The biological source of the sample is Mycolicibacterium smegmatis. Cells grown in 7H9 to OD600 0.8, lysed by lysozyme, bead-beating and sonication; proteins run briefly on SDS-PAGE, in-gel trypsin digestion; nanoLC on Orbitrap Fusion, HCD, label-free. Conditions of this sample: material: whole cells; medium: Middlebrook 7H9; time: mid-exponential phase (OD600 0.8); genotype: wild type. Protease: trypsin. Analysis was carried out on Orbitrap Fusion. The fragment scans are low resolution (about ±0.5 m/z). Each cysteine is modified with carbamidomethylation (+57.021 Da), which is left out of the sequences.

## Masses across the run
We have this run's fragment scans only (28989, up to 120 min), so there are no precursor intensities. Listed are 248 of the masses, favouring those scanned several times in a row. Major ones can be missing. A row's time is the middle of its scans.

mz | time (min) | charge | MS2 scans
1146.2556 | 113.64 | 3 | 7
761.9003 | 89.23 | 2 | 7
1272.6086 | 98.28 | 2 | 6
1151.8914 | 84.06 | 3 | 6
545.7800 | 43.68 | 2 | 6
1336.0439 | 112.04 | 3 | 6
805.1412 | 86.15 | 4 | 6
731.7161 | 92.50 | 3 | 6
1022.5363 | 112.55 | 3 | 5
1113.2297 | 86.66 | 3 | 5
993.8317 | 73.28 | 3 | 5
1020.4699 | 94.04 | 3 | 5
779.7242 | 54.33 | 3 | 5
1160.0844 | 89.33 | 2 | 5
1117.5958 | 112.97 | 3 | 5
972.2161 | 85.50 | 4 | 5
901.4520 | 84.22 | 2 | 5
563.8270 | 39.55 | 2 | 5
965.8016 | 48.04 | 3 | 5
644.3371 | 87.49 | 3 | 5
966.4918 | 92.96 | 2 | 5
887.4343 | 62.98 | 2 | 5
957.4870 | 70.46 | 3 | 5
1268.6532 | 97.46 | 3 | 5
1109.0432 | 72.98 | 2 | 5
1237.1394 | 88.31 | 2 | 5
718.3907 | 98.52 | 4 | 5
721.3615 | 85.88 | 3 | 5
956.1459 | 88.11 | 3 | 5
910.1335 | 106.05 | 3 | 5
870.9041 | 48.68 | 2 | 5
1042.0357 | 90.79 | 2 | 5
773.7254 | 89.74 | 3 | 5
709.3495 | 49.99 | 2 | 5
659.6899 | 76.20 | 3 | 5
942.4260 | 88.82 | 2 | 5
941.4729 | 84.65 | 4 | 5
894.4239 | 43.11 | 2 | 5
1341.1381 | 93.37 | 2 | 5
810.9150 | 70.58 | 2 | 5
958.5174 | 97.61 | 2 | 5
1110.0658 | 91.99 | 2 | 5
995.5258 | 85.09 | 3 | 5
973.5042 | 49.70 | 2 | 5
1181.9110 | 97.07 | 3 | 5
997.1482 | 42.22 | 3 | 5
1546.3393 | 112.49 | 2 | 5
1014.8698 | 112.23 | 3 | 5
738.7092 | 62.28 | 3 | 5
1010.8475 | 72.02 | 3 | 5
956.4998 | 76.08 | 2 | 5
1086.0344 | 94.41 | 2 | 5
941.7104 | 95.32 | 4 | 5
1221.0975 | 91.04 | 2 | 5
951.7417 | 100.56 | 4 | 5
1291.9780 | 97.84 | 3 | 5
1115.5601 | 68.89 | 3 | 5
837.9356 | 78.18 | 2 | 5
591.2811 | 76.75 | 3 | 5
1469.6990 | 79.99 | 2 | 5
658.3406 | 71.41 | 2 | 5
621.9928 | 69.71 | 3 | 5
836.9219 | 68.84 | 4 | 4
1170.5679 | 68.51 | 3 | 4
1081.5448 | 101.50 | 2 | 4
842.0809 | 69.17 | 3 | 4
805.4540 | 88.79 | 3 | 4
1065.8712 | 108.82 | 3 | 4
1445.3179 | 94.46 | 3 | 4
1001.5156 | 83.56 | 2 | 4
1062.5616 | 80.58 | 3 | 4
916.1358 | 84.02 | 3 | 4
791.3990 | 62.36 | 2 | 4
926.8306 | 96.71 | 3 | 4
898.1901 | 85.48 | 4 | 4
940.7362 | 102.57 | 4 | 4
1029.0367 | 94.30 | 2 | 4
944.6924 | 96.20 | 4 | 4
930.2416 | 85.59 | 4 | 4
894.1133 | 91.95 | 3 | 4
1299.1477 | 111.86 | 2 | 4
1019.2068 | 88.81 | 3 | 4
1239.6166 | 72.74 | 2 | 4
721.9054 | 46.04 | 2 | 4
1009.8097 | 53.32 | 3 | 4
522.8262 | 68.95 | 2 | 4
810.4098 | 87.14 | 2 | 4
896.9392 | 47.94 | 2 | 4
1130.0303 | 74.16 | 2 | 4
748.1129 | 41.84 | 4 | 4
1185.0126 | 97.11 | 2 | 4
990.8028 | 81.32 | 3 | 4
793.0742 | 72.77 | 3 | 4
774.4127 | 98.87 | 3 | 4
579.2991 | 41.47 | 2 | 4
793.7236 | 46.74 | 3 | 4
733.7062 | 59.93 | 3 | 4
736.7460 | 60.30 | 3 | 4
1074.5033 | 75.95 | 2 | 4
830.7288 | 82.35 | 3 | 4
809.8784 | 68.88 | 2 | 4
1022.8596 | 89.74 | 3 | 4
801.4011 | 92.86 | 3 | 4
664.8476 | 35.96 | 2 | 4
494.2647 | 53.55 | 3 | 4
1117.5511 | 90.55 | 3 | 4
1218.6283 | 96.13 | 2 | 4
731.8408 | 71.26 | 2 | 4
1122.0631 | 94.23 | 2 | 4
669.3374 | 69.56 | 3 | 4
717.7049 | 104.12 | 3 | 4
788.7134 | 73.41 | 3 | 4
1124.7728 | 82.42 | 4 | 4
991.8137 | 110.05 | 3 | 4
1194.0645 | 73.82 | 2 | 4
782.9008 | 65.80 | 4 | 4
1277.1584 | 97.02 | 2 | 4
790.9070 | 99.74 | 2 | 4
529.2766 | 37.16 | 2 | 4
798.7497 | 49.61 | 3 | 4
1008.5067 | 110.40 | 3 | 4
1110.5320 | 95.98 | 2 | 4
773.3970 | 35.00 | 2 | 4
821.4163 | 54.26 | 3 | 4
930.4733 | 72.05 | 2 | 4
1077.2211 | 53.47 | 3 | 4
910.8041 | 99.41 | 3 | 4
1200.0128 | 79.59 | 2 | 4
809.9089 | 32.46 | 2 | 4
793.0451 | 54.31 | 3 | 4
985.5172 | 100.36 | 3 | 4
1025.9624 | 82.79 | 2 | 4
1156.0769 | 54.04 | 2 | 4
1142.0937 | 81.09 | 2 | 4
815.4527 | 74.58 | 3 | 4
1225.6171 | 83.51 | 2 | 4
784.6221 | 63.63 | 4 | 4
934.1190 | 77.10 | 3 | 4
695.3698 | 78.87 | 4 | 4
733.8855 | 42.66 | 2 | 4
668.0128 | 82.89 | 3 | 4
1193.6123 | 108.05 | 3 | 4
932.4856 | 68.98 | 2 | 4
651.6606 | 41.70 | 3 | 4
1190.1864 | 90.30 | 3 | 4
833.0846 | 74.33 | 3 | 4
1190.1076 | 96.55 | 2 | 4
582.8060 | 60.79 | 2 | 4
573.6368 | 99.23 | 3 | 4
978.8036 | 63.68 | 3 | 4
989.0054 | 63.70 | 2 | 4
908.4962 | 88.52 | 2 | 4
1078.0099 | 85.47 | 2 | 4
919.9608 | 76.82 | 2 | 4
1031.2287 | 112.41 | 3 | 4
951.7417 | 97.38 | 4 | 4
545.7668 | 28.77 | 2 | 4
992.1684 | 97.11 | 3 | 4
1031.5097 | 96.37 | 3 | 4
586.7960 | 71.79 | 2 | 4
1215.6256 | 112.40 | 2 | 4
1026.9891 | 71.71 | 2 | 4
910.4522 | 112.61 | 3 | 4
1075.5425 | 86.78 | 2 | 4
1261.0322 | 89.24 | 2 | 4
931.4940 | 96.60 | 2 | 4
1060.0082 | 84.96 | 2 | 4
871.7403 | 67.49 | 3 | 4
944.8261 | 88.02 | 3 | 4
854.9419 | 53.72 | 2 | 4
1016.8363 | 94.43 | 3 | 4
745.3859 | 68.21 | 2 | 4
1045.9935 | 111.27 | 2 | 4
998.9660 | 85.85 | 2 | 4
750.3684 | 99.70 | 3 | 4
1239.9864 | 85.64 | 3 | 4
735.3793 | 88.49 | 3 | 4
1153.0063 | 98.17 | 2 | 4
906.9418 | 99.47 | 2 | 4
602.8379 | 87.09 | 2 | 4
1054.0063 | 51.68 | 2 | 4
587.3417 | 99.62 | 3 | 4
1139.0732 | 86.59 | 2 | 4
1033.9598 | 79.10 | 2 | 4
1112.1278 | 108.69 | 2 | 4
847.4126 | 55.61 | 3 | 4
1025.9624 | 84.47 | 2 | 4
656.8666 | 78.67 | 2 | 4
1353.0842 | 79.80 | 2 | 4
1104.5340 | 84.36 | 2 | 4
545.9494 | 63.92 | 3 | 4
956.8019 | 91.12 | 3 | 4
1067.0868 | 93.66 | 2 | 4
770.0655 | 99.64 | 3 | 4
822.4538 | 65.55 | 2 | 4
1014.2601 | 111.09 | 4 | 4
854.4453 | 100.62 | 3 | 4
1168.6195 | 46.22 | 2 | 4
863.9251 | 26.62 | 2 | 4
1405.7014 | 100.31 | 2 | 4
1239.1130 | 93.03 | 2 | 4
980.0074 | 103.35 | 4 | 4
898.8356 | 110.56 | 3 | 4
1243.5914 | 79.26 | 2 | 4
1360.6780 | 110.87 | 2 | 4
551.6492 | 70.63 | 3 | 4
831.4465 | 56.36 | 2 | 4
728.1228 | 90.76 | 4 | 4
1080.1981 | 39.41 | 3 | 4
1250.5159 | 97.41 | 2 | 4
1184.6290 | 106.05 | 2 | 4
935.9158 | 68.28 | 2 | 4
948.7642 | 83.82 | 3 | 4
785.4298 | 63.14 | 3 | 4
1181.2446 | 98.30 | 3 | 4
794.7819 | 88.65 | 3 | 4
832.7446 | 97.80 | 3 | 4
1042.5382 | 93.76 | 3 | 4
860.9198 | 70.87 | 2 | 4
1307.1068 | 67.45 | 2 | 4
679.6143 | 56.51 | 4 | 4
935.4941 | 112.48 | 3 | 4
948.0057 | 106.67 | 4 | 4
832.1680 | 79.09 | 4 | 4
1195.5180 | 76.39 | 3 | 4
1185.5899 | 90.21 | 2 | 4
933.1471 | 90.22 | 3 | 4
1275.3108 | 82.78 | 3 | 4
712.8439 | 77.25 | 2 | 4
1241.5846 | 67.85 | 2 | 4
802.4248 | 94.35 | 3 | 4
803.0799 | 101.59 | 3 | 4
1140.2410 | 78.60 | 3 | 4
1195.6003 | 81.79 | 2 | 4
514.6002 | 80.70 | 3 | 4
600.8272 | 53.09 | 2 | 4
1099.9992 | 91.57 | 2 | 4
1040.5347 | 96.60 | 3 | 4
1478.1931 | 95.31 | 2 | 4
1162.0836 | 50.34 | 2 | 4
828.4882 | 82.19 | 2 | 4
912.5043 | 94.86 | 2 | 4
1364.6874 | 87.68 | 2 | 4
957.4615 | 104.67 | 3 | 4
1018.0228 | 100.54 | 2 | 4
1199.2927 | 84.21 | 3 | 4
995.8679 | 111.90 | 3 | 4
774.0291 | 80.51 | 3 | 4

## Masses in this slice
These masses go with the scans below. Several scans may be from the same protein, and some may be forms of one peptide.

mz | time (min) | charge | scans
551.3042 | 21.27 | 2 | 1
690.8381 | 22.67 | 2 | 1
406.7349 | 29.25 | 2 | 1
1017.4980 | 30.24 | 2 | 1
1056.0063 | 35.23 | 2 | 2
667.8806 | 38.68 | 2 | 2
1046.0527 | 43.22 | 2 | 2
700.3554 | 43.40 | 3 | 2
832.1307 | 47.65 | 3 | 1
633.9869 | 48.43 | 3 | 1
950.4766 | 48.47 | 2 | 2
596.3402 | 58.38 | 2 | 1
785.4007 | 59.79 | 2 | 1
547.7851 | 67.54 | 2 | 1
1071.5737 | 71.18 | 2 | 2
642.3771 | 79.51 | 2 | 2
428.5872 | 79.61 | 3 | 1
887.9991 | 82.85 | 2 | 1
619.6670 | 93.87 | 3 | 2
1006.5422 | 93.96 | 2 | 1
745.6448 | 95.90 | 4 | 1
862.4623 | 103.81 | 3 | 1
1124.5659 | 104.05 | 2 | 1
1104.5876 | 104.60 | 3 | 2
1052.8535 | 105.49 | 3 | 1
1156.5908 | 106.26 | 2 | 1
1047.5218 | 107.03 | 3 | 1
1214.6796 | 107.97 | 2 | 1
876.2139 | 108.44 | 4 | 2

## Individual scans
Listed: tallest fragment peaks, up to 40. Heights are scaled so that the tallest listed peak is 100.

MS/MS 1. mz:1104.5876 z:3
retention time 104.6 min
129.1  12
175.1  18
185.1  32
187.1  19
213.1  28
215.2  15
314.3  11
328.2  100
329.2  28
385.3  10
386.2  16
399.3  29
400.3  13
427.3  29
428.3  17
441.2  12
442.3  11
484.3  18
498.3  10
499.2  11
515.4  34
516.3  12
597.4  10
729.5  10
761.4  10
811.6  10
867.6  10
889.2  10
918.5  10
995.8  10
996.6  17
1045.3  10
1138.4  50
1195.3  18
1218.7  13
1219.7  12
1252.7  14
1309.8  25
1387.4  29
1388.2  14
Call: VLDVIGVNDIGGAVTIGLSHYSTTAEVDQLVR [0.90]
Fragment assignments:
b3	328.2
y4	515.4
a2	185.1
b4	427.3
a4	399.3
b2	213.1
y1	175.1
y11	1218.7
y4 13C	516.3
y4-NH3	498.3
y18 2+ or y29 3+	995.8
y6	729.5
b6	597.4
y19 2+	1045.3

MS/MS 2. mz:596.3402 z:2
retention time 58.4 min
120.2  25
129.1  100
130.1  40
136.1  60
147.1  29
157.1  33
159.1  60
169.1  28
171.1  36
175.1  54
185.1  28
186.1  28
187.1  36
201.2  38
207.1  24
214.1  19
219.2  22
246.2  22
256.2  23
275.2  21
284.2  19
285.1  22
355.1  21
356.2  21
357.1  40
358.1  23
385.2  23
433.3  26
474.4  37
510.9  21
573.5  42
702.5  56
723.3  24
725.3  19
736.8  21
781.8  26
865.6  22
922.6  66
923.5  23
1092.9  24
Call: VGLGYEVVVTR [0.99]
Fragment assignments:
a2	129.1
y8	922.6
imm(Y)	136.1
y6	702.5
y1	175.1
y5	573.5
y4	474.4
b2	157.1
y7 2+	433.3
y10	1092.9
y8 13C	923.5
y7	865.6

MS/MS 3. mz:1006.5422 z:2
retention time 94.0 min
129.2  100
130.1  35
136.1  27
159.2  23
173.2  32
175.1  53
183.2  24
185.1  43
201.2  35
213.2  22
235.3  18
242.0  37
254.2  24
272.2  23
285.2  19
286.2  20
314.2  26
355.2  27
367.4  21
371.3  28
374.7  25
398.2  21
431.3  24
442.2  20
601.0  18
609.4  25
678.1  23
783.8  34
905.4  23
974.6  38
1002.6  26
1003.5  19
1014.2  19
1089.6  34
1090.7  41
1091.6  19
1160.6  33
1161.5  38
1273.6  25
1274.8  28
Call: QLLEAALLASGNDAANTLAR [0.90]
Fragment assignments:
y1	175.1
b2	242.0
y11	1089.6
y12	1160.6
b3	355.2
y10	1002.6
y13	1273.6
b6-NH3	609.4
b9-H2O	905.4
y4-H2O	442.2
y10 13C	1003.5

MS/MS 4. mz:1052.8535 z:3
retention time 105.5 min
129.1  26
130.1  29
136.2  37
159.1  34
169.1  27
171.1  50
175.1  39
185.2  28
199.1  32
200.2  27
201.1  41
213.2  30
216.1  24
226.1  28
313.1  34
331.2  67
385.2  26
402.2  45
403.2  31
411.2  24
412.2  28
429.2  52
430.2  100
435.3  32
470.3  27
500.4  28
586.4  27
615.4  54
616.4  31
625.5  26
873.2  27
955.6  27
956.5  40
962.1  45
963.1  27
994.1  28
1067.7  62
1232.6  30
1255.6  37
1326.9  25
Call: DTNVVTPSGLDAPGM(+15.99)PFWSTPHDLAVIFR [0.90]
Fragment assignments:
b4	430.2
b3	331.2
y9	1067.7
a10	956.5
y1	175.1
y11	1255.6
imm(W)	159.1
b3-H2O	313.1
y3	435.3
b2-H2O	199.1
b4-H2O	412.2
y17 2+	994.1

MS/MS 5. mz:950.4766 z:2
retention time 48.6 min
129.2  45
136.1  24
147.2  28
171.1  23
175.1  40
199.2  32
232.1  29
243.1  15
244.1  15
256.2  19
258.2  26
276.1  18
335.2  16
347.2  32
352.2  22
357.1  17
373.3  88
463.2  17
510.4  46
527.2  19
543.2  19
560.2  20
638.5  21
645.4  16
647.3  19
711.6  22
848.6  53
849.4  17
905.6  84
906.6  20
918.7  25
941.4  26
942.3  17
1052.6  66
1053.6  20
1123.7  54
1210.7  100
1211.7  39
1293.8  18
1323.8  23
Call: YGNQNLSAFGPLQHPTR [0.99]
Fragment assignments:
y11	1210.7
y3	373.3
y8	905.6
y9	1052.6
y10	1123.7
y7	848.6
y4	510.4
y1	175.1
y11 13C	1211.7
p-H2O 2+	941.4
y2-H2O	258.2
y12	1323.8
y5	638.5
y9 13C	1053.6
y8 13C	906.6
b5-NH3	560.2
y9 2+	527.2
y2	276.1
b4	463.2
y7 13C	849.4
b3	335.2

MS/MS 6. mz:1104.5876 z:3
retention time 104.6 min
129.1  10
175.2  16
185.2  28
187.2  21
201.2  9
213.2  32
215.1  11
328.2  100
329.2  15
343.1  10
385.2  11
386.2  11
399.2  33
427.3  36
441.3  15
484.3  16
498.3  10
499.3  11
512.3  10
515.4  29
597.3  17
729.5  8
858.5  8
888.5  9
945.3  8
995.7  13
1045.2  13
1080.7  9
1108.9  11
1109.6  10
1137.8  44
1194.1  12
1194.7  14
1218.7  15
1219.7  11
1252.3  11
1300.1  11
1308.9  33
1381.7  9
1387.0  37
The same precursor as scan 1 and at about the same time. The peaks in common include scan 1's b3, b4, b6, y1, y4, y6, y11 and y19 2+.
Call: VLDVIGVNDIGGAVTIGLSHYSTTAEVDQLVR [0.99]
Fragment assignments:
b3	328.2
y22 2+	1137.8
y27 2+	1387.0
b4	427.3
y25 2+	1308.9
b2	213.2
y4	515.4
a2	185.2
b6	597.3
y1	175.2
y11	1218.7
y18 2+	995.7
y19 2+	1045.2
y23 2+	1194.1
y11 13C	1219.7
y21 2+	1108.9
y4-NH3	498.3
a5	512.3
y20 2+	1080.7
y16 2+ or b19-H2O 2+	888.5
y12	1381.7
y6	729.5
y17 2+	945.3
y7	858.5

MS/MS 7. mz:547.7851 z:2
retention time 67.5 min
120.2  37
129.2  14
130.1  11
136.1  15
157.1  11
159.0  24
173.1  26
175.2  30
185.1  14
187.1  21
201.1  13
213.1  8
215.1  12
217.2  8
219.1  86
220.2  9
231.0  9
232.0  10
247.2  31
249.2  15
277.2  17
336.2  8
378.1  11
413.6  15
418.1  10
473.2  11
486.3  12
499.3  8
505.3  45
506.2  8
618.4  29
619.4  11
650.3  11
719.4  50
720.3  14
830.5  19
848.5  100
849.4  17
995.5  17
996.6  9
Call: VFETLSWGR [0.99]
Fragment assignments:
y7	848.5
a2	219.1
y6	719.4
y4	505.3
imm(F)	120.2
b2	247.2
y1	175.2
y5	618.4
imm(W)	159.0
y7-H2O	830.5
y8	995.5
y7 13C	849.4
y6 13C	720.3
y2-NH3	215.1
y5 13C	619.4
y1-H2O	157.1
y2	232.0
y8 13C	996.6
y4 13C	506.2

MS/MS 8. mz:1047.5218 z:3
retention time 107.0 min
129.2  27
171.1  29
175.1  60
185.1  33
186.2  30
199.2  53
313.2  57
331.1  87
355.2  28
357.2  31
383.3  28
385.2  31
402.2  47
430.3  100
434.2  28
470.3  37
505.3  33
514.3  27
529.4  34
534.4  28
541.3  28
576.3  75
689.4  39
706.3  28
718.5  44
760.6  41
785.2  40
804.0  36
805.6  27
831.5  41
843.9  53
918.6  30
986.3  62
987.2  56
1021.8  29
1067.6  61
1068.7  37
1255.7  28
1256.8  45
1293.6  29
Relative to scan 4, the neutral mass is about 16.00 Da lighter. Recurring here: that scan's b3, b4, y1, y9 and y11. Moved by the same mass, divided by the ion's charge: that scan's y17 2+ to 986.3.
Call: DTNVVTPSGLDAPGMPFWSTPHDLAVIFR [0.90]
Fragment assignments:
b4	430.3
b3	331.1
y17 2+	986.3
y9	1067.6
y1	175.1
y14 2+	843.9
y6	718.5
y9 13C	1068.7
b5	529.4
y18 2+	1021.8
y11	1255.7
y4	534.4
y22 3+	805.6

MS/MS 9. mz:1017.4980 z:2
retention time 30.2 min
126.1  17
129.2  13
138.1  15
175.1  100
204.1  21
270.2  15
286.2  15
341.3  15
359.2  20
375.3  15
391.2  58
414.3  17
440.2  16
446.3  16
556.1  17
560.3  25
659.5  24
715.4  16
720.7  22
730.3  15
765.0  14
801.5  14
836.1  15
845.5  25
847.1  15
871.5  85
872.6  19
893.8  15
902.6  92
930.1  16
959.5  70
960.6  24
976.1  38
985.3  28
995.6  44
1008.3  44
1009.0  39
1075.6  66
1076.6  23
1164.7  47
Call: TEPHERPLDGTPVVDTDR [0.99]
Fragment assignments:
y1	175.1
y8 or y16 2+	902.6
y9	959.5
b9	1075.6
y3	391.2
p-H2O 2+	1008.3
b8	960.6
b9 13C	1076.6
b13 2+	715.4
b14 2+	765.0
y7	801.5

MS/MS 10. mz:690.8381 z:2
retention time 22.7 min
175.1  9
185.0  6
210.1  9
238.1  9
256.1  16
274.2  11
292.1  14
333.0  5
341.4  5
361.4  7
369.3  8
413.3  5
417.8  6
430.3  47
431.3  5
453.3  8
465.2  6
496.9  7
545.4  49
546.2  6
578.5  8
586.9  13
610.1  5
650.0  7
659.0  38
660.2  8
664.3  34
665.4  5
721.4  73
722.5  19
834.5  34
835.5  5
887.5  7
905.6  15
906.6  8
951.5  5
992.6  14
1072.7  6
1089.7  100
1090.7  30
Call: GSM(+15.99)PSALGPHPSAR [0.99]
Fragment assignments:
y11	1089.7
y7	721.4
y11 2+	545.4
y4	430.3
y6	664.3
y8	834.5
y11 13C	1090.7
y7 13C	722.5
y9	905.6
y10	992.6
b3	292.1
b3-H2O	274.2
y1	175.1
y9 2+	453.3
y9 13C	906.6
y9-H2O	887.5
y10 2+	496.9
y11-NH3	1072.7
y8 2+	417.8
y6 13C	665.4
y4-NH3	413.3
y4 13C	431.3
b10	951.5
y8 13C	835.5

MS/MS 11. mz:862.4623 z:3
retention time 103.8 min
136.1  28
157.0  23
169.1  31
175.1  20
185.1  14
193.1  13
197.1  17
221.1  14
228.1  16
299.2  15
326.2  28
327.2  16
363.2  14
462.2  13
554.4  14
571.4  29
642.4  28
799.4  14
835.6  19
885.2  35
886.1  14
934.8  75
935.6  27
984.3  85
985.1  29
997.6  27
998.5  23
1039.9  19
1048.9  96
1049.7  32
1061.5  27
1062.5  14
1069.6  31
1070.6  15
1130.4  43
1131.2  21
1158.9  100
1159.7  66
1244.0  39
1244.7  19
Against scan 2, the neutral mass is about 1393.70 Da heavier. Shared peaks include scan 2's b2 and y1. Shifted by that mass, divided by the ion's charge: scan 2's y7 2+ to 1130.4 (y19 2+ here).
Call: VGLGYEVVVTRLDDEANIAPWLR [0.99]
Fragment assignments:
y20 2+	1158.9
y18 2+	1048.9
y17 2+	984.3
y16 2+	934.8
y19 2+	1130.4
y22 2+	1244.0
y15 2+	885.2
y9	1069.6
y4	571.4
y5	642.4
imm(Y)	136.1
b2	157.0
y1	175.1
y14 2+	835.6
a4	299.2
y9 13C	1070.6
y4-NH3	554.4
b8-H2O	799.4
a5	462.2

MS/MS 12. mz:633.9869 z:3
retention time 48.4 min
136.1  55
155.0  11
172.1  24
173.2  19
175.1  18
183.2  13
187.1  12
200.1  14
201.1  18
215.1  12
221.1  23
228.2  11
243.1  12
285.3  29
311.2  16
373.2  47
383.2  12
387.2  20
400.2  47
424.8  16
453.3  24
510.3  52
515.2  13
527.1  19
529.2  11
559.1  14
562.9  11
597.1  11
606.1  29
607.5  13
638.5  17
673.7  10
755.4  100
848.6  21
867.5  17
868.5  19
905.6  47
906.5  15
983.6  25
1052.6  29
Same neutral mass as scan 5, at another charge and at about the same time. The peaks in common include that scan's y1, y3, y4, y5, y7 and y8.
Call: YGNQNLSAFGPLQHPTR [0.99]
Fragment assignments:
b14-H2O 2+	755.4
imm(Y)	136.1
y4	510.3
y3	373.2
y8	905.6
y9 or b10	1052.6
y11 2+	606.1
y8 2+	453.3
b2	221.1
y7	848.6
y9 2+ or b10 2+	527.1
y1	175.1
y5	638.5
b8 2+ or y7 2+	424.8
y8 13C	906.5
y3 2+	187.1
y11-H2O 2+	597.1

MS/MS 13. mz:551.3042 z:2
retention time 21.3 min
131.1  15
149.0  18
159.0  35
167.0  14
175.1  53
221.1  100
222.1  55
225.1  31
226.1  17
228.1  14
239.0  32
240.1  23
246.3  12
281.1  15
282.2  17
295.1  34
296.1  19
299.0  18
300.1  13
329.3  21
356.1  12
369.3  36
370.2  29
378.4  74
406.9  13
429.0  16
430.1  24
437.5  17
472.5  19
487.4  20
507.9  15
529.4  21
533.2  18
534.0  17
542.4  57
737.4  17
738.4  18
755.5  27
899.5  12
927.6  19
Call: SASTPVEVRR [0.99]
Fragment assignments:
y6 2+	378.4
p-H2O 2+	542.4
y1	175.1
b2	159.0
y6	755.5
y3	430.1
b4-H2O	329.3
y8 2+	472.5
b9	927.6
y6-NH3	738.4
y6-H2O	737.4
y7 2+	429.0
y9 2+	507.9
a2	131.1
b3-H2O	228.1
b3	246.3
a9	899.5

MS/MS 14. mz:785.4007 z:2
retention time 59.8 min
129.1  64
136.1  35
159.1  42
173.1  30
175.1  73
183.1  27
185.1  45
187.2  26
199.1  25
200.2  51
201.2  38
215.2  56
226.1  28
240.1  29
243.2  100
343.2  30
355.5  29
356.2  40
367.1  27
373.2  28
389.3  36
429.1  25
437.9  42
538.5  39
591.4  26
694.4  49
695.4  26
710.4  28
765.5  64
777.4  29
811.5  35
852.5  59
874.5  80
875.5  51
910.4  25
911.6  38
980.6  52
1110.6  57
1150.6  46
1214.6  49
Call: LEISM(+15.99)QSAGVYLSR [0.99]
Fragment assignments:
b2	243.2
y1	175.1
y7	765.5
y8	852.5
a2	215.2
y9	980.6
y6	694.4
y11	1214.6
b3	356.2
imm(Y)	136.1
b2-NH3	226.1
y6 13C	695.4

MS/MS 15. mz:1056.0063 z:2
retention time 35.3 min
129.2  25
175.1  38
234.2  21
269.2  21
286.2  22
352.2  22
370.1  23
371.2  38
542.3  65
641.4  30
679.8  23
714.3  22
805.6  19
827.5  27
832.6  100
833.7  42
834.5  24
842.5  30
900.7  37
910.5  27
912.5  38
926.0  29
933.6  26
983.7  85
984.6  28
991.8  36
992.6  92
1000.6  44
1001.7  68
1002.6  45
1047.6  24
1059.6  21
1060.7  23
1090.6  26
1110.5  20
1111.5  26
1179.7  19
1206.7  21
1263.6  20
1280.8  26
Call: GAPGNTINHATSYWVGNHSK [0.90]
Fragment assignments:
y5	542.3
y3	371.2
y6	641.4
y7	827.5
b10	933.6
b2	129.2
y2	234.2
y9-H2O	1059.6

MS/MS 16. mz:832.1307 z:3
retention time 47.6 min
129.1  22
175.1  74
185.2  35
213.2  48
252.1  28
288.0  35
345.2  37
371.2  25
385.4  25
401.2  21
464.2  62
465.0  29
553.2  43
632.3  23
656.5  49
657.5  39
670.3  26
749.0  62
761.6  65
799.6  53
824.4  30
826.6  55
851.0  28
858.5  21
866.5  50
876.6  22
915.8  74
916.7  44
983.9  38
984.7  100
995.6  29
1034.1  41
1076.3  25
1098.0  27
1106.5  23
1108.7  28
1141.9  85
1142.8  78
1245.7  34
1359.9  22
Call: VLSEVHEQKRPGYLLIATDVAR [0.90]
Fragment assignments:
y20 2+	1141.9
y16 2+	915.8
y1	175.1
y20 3+	761.6
b15-H2O 2+	866.5
y17 3+	656.5
b2	213.2
y17 2+	983.9
y3	345.2
a2	185.2
y15 2+	851.0
y19 2+	1098.0
y6	632.3
a4	401.2
y8	858.5

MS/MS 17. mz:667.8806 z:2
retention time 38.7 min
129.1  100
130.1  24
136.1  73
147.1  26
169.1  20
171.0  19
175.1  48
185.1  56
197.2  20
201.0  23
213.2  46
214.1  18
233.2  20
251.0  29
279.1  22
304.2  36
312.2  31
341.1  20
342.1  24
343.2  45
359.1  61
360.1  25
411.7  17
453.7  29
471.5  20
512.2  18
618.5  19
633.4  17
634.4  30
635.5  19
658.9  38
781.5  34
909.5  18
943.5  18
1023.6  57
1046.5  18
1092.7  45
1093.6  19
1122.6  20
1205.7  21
Call: VLVNQNELLHR [0.99]
Fragment assignments:
y8 or b9	1023.6
a2	185.1
y1	175.1
b2	213.2
p-H2O 2+	658.9
y6	781.5
y2 or b3	312.2
y9	1122.6
y10 2+	618.5
y7	909.5
y8 2+	512.2

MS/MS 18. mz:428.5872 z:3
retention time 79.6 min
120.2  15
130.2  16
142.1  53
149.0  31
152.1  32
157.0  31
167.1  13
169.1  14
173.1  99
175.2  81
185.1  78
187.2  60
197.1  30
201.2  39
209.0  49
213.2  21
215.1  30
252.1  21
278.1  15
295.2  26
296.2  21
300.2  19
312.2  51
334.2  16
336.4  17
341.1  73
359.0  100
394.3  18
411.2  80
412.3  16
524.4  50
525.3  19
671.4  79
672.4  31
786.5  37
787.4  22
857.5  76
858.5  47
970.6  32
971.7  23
Call: LTVLADFLVHR [0.99]
Fragment assignments:
y1	175.2
y3	411.2
y5	671.4
y7	857.5
a2	187.2
y2	312.2
y4	524.4
y7 13C	858.5
y6	786.5
y8	970.6
y5 13C	672.4
b2	215.1
y2-NH3	295.2
y8 13C	971.7
y6 13C	787.4
y4 13C	525.3
y5 2+	336.4
y3 13C	412.3
imm(F)	120.2

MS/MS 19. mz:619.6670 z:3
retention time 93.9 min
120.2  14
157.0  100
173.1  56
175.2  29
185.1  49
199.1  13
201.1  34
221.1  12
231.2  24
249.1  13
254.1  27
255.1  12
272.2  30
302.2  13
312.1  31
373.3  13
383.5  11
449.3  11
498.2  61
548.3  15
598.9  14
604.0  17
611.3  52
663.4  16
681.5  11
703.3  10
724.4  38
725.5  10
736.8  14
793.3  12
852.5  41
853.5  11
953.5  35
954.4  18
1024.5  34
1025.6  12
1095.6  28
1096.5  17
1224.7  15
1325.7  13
Call: ALSLFTEAATQLIGEHR [0.99]
Fragment assignments:
a2 or y1-H2O	157.0
y4	498.2
y5	611.3
b2	185.1
y7	852.5
y6	724.4
y8	953.5
y9	1024.5
y2	312.1
b3	272.2
y1	175.2
y10	1095.6
b3-H2O	254.1
y8 13C	954.4
y10 13C	1096.5
y11-H2O 2+	604.0
y12 2+	663.4
y10 2+	548.3
y11	1224.7
imm(F)	120.2
y13 2+	736.8
y12	1325.7
y3 2+	221.1
y9 13C	1025.6
y14 2+	793.3
y7 13C	853.5
y6 13C	725.5

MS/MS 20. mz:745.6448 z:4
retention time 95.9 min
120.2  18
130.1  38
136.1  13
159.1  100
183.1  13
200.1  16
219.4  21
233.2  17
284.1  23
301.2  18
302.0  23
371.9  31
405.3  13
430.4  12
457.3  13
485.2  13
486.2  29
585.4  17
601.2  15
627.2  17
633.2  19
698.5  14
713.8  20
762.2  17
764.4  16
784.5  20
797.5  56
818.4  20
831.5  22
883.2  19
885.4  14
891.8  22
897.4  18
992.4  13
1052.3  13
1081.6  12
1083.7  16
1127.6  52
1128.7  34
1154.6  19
Call: YHALIEGVSEVFITGVHPIEDQSVALR [0.90]
Fragment assignments:
y10	1127.6
y10 13C	1128.7
b3	371.9
b9 2+	486.2
y16 2+	891.8
b7	784.5
y15 2+	818.4
y11 2+	633.2
imm(F)	120.2
b2	301.2
a4	457.3
b4	485.2
imm(Y)	136.1
b10-H2O	1081.6

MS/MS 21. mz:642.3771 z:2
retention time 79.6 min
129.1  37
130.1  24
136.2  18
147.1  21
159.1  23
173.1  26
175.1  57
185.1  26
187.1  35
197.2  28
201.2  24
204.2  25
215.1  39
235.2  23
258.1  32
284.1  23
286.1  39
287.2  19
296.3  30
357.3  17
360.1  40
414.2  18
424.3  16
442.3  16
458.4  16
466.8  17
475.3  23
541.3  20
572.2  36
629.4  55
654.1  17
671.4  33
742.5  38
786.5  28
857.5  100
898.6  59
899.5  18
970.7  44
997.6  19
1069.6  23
Same neutral mass as scan 18, in a different charge state and at about the same time. The peaks in common include scan 18's b2, y1, y5, y6, y7 and y8.
Call: LTVLADFLVHR [0.99]
Fragment assignments:
y7	857.5
y1	175.1
y8	970.7
b2	215.1
a3	286.1
b7-H2O	742.5
a2	187.1
y5	671.4
b3-H2O	296.3
b2-H2O or y3-H2O 2+	197.2
y6	786.5
y9	1069.6

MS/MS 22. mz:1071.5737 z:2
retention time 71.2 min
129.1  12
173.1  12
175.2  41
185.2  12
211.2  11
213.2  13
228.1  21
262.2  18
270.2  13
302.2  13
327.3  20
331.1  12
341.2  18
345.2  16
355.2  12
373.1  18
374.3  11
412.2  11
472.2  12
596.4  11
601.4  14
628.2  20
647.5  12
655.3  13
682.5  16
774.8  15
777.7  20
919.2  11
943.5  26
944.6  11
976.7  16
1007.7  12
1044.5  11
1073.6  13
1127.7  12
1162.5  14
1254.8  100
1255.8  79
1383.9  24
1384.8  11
Call: IGSTVSDVEPLTGGTQNIVVR [0.90]
Fragment assignments:
y12	1254.8
y12 13C	1255.8
y1	175.2
y9	943.5
y13	1383.9
y12 2+	628.2
b4-H2O	341.2
y13 13C	1384.8
y9 13C	944.6
y10	1044.5

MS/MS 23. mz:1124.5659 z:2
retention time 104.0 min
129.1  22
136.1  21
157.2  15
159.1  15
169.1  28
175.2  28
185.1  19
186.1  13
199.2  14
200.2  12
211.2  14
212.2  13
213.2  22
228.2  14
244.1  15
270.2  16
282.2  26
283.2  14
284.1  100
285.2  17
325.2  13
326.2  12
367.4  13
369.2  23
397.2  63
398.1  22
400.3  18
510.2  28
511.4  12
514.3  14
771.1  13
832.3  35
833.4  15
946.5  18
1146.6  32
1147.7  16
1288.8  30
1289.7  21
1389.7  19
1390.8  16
Call: DPALIDSFGSVSLNPYATGPAR [0.90]
Fragment assignments:
b3	284.1
b4	397.2
y8	832.3
y11	1146.6
b5	510.2
y1	175.2
a4	369.2
b2	213.2
b4 13C	398.1
imm(Y)	136.1
a2	185.1
y14	1389.7
y9	946.5
y4	400.3
y14 13C	1390.8
y11 13C	1147.7
y8 13C	833.4
y1-H2O	157.2
y2-H2O	228.2
y3-H2O	325.2
b5 13C	511.4

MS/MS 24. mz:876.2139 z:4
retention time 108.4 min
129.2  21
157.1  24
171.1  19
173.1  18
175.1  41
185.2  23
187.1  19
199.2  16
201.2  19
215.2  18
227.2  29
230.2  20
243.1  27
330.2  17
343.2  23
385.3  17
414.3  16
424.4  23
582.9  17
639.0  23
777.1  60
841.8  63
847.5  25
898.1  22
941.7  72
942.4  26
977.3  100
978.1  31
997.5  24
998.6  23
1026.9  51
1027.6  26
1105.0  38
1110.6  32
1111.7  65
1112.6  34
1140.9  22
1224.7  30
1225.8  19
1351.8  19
Call: LELGVHQYGLLAGVVASIEYLSNLDEAASGTRR [0.90]
Fragment assignments:
y18 2+	977.3
y17 2+	941.7
y14 2+	777.1
y19 2+	1026.9
y1	175.1
y21 2+	1105.0
b10	1110.6
b2	243.1
y8	847.5
y1-H2O	157.1
b9	997.5
y8 2+	424.4
y12 2+ or b12-H2O 2+	639.0
y16 2+	898.1
b13	1351.8
a2	215.2
a4	385.3
y3-H2O	414.3

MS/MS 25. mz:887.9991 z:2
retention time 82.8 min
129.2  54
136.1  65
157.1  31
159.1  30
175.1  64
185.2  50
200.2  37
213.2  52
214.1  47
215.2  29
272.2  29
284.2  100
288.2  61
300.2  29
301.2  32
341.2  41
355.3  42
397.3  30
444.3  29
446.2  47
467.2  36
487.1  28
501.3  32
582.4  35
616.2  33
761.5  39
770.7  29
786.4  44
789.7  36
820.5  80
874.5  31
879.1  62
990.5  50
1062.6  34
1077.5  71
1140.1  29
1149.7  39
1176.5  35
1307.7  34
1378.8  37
Call: LVAIASASSTLGTVTDLR [0.99]
Fragment assignments:
b3	284.2
y1	175.1
p-H2O 2+	879.1
y2	288.2
b2	213.2
a2	185.2
y11	1149.7
y7	761.5
y14	1378.8
y13	1307.7
y10	1062.6
y8	874.5
y1-H2O	157.1
b4	397.3

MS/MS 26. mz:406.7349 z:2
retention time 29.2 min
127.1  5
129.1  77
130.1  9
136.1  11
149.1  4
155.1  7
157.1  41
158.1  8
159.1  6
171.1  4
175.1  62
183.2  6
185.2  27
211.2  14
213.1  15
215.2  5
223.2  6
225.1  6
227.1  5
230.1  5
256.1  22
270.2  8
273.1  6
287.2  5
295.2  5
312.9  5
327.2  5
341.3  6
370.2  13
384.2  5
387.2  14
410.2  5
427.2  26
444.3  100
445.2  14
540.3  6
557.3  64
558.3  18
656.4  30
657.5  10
Call: GVVLGPDR [0.99]
Fragment assignments:
y4	444.3
a2	129.1
y5	557.3
y1	175.1
b2	157.1
y6	656.4
y4-NH3	427.2
b3	256.1
y5 13C	558.3
y3	387.2
y4 13C	445.2
y3-NH3	370.2
y6 13C	657.5
y5-H2O 2+	270.2
a4	341.3
y5-NH3	540.3
y2-NH3	273.1

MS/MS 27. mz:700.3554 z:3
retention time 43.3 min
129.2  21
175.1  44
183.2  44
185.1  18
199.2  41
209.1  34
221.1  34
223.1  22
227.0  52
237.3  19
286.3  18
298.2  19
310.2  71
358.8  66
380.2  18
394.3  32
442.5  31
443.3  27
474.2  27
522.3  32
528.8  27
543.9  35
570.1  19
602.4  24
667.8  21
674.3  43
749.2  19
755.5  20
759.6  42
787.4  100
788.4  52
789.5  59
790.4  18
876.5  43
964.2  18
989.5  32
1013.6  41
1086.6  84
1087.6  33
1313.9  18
Call: HRDLPPAPEPLSDAEVAER [0.99]
Fragment assignments:
b7	787.4
y10	1086.6
b5 2+	310.2
b6 2+	358.8
y15 2+ or y7	789.5
b7 13C	788.4
y1	175.1
y8	876.5
y6	674.3
b9	1013.6
y10 2+	543.9
y10 13C	1087.6
y9	989.5
b7 2+	394.3
b4	522.3
y4	474.2
b5-NH3	602.4
b14 2+	749.2

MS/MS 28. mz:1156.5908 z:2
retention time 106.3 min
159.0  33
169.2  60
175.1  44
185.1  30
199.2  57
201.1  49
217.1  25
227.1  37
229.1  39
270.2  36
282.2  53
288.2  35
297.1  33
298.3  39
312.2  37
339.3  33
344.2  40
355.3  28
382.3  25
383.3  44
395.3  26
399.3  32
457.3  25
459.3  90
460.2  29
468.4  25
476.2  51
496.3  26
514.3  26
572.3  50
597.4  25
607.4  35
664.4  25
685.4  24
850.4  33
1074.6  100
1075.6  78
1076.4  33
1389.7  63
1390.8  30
Call: LIADTPAIGAPAEIEGWMPFGR [0.90]
Fragment assignments:
y4-NH3	459.3
y12	1389.7
a2	199.2
y4	476.2
y1	175.1
b3	298.3
b2	227.1
a3	270.2
y5	607.4
y7	850.4
imm(W)	159.0
y12 13C	1390.8
y4-NH3 13C	460.2
b5-H2O	496.3
b5	514.3
b4-H2O	395.3
b7-H2O	664.4

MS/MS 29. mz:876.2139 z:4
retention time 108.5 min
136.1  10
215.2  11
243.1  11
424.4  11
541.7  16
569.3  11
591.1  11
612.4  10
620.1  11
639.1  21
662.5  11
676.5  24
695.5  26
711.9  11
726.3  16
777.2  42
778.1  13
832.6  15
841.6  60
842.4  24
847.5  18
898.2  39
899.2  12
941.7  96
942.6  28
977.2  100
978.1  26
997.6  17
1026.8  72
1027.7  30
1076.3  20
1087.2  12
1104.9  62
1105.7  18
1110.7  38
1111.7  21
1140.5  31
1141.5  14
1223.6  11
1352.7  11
The same precursor as scan 24 and at about the same time. The peaks in common include that scan's y8, y8 2+, y14 2+, y16 2+, y17 2+, y18 2+, y19 2+ and y21 2+.
Call: LELGVHQYGLLAGVVASIEYLSNLDEAASGTRR [0.90]
Fragment assignments:
y18 2+	977.2
y17 2+	941.7
y19 2+	1026.8
y21 2+	1104.9
y15 2+	841.6
y14 2+	777.2
y16 2+	898.2
b10	1110.7
y22 2+	1140.5
y13 2+	695.5
b13 2+	676.5
y12 2+ or b12-H2O 2+	639.1
b10 13C	1111.7
y20 2+	1076.3
y8	847.5
b9	997.6
b14 2+	726.3
b11	1223.6
a2	215.2
b2	243.1
y8 2+	424.4
b11 2+	612.4
imm(Y)	136.1

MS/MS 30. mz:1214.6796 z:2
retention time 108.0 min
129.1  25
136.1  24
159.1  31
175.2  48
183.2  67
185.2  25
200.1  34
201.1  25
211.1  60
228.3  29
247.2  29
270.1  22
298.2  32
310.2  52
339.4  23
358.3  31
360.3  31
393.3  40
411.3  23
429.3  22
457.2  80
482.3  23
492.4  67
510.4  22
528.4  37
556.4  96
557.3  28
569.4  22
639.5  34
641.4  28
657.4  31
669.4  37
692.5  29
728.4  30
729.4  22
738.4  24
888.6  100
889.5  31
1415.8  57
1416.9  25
Call: SLPLVM(+15.99)VIGSPETSIPVLSFAVR [0.90]
Fragment assignments:
y8	888.6
b2-H2O	183.2
y4	492.4
y13	1415.8
y1	175.2
b4-H2O	393.3
b6-H2O	639.5
b3	298.2
b6	657.4
y8 13C	889.5
y6	692.5
b2	201.1
y13 13C	1416.9
b7-H2O	738.4
b4	411.3
a5	482.3
b5	510.4
a3	270.1

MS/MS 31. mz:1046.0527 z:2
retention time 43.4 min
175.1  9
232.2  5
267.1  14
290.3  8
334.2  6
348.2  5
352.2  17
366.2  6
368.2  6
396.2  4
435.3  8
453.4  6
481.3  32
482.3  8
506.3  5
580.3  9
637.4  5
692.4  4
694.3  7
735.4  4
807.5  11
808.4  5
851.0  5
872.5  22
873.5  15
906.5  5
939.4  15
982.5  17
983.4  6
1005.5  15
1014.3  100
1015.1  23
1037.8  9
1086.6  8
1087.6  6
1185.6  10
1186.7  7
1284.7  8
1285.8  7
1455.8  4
Call: LTHEVGGLVVVDHSAAAPYR [0.99]
Fragment assignments:
b4	481.3
y8	872.5
b3	352.2
y18 2+	939.4
b10	1005.5
y8 13C	873.5
b8	807.5
y11	1185.6
y1	175.1
b5	580.3
y3	435.3
y12	1284.7
b4 13C	482.3
y11 13C	1186.7
b7	694.3
y12 13C	1285.8
b3-H2O	334.2
a4	453.4
y4	506.3
b6	637.4
b8 13C	808.4
b9	906.5
y7	735.4

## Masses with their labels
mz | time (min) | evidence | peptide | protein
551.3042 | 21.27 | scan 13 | SASTPVEVRR | lipB
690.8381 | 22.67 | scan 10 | GSM(+15.99)PSALGPHPSAR | Aminotransferase/cysteine desulfurase (I7GAN2)
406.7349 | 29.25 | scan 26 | GVVLGPDR | Aminotransferase/cysteine desulfurase (I7GAN2)
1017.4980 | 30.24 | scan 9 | TEPHERPLDGTPVVDTDR | lipB
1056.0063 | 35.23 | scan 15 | GAPGNTINHATSYWVGNHSK | Coenzyme A transferase, subunit B (A0R4Z1)
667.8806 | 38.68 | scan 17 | VLVNQNELLHR | D-alanyl-D-alanine carboxypeptidase (A0QV35)
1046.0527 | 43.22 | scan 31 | LTHEVGGLVVVDHSAAAPYR | Aminotransferase/cysteine desulfurase (I7GAN2)
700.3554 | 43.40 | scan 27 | HRDLPPAPEPLSDAEVAER | ATP/GTP-binding integral membrane protein (A0QW31)
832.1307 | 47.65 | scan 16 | VLSEVHEQKRPGYLLIATDVAR | kdc
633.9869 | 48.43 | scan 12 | YGNQNLSAFGPLQHPTR | Coenzyme A transferase, subunit B (A0R4Z1)
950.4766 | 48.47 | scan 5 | YGNQNLSAFGPLQHPTR | Coenzyme A transferase, subunit B (A0R4Z1)
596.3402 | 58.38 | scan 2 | VGLGYEVVVTR | Aminotransferase/cysteine desulfurase (I7GAN2)
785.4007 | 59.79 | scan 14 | LEISM(+15.99)QSAGVYLSR | Aminotransferase/cysteine desulfurase (I7GAN2)
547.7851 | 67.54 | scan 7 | VFETLSWGR | Coenzyme A transferase, subunit B (A0R4Z1)
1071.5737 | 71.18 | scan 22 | IGSTVSDVEPLTGGTQNIVVR | Aminoglycoside phosphotransferase (A0QR69)
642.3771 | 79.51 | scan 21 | LTVLADFLVHR | kdc
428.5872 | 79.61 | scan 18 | LTVLADFLVHR | kdc
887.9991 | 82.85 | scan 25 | LVAIASASSTLGTVTDLR | Aminotransferase/cysteine desulfurase (I7GAN2)
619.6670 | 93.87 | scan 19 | ALSLFTEAATQLIGEHR | kdc
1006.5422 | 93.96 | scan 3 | QLLEAALLASGNDAANTLAR | D-alanyl-D-alanine carboxypeptidase (A0QV35)
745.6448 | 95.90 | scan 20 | YHALIEGVSEVFITGVHPIEDQSVALR | ATP/GTP-binding integral membrane protein (A0QW31)
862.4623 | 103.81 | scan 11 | VGLGYEVVVTRLDDEANIAPWLR | Aminotransferase/cysteine desulfurase (I7GAN2)
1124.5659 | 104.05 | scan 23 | DPALIDSFGSVSLNPYATGPAR | Aminotransferase/cysteine desulfurase (I7GAN2)
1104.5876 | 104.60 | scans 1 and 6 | VLDVIGVNDIGGAVTIGLSHYSTTAEVDQLVR | Aminotransferase/cysteine desulfurase (I7GAN2)
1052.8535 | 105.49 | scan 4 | DTNVVTPSGLDAPGM(+15.99)PFWSTPHDLAVIFR | D-alanyl-D-alanine carboxypeptidase (A0QV35)
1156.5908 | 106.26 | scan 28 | LIADTPAIGAPAEIEGWMPFGR | Coenzyme A transferase, subunit B (A0R4Z1)
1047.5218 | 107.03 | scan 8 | DTNVVTPSGLDAPGMPFWSTPHDLAVIFR | D-alanyl-D-alanine carboxypeptidase (A0QV35)
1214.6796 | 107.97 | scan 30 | SLPLVM(+15.99)VIGSPETSIPVLSFAVR | Aminotransferase/cysteine desulfurase (I7GAN2)
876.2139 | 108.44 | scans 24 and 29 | LELGVHQYGLLAGVVASIEYLSNLDEAASGTRR | Aminotransferase/cysteine desulfurase (I7GAN2)

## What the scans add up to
- Scans 1, 2, 6, 10, 11, 14, 23, 24, 25, 26, 29, 30 and 31: 11 peptides of Aminotransferase/cysteine desulfurase (MSMEI_6196, I7GAN2). These scans cover residues 44-57, 80-87, 102-124, 160-177, 182-201, 232-286, 289-302, 313-335 and 361-392 of its 398 residues.
- Scans 3, 4, 8 and 17: 3 peptides of D-alanyl-D-alanine carboxypeptidase (MSMEG_2433, A0QV35). These scans cover residues 120-139, 162-190 and 217-227 of its 296 residues.
- Scans 5, 7, 12, 15 and 28: 4 peptides of Coenzyme A transferase, subunit B (MSMEG_6003, A0R4Z1). These scans cover residues 57-87, 100-116 and 123-142 of its 249 residues.
- Scans 9 and 13: 2 peptides of Octanoyltransferase (lipB, A0R074). These scans cover residues 6-15 and 58-75 of its 228 residues.
- Scans 16, 18, 19 and 21: 3 peptides of Alpha-keto-acid decarboxylase (kdc, A0R480). These scans cover residues 153-174 and 195-222 of its 555 residues.
- Scans 20 and 27: 2 peptides of ATP/GTP-binding integral membrane protein (MSMEG_2788, A0QW31). These scans cover residues 217-235 and 262-288 of its 345 residues.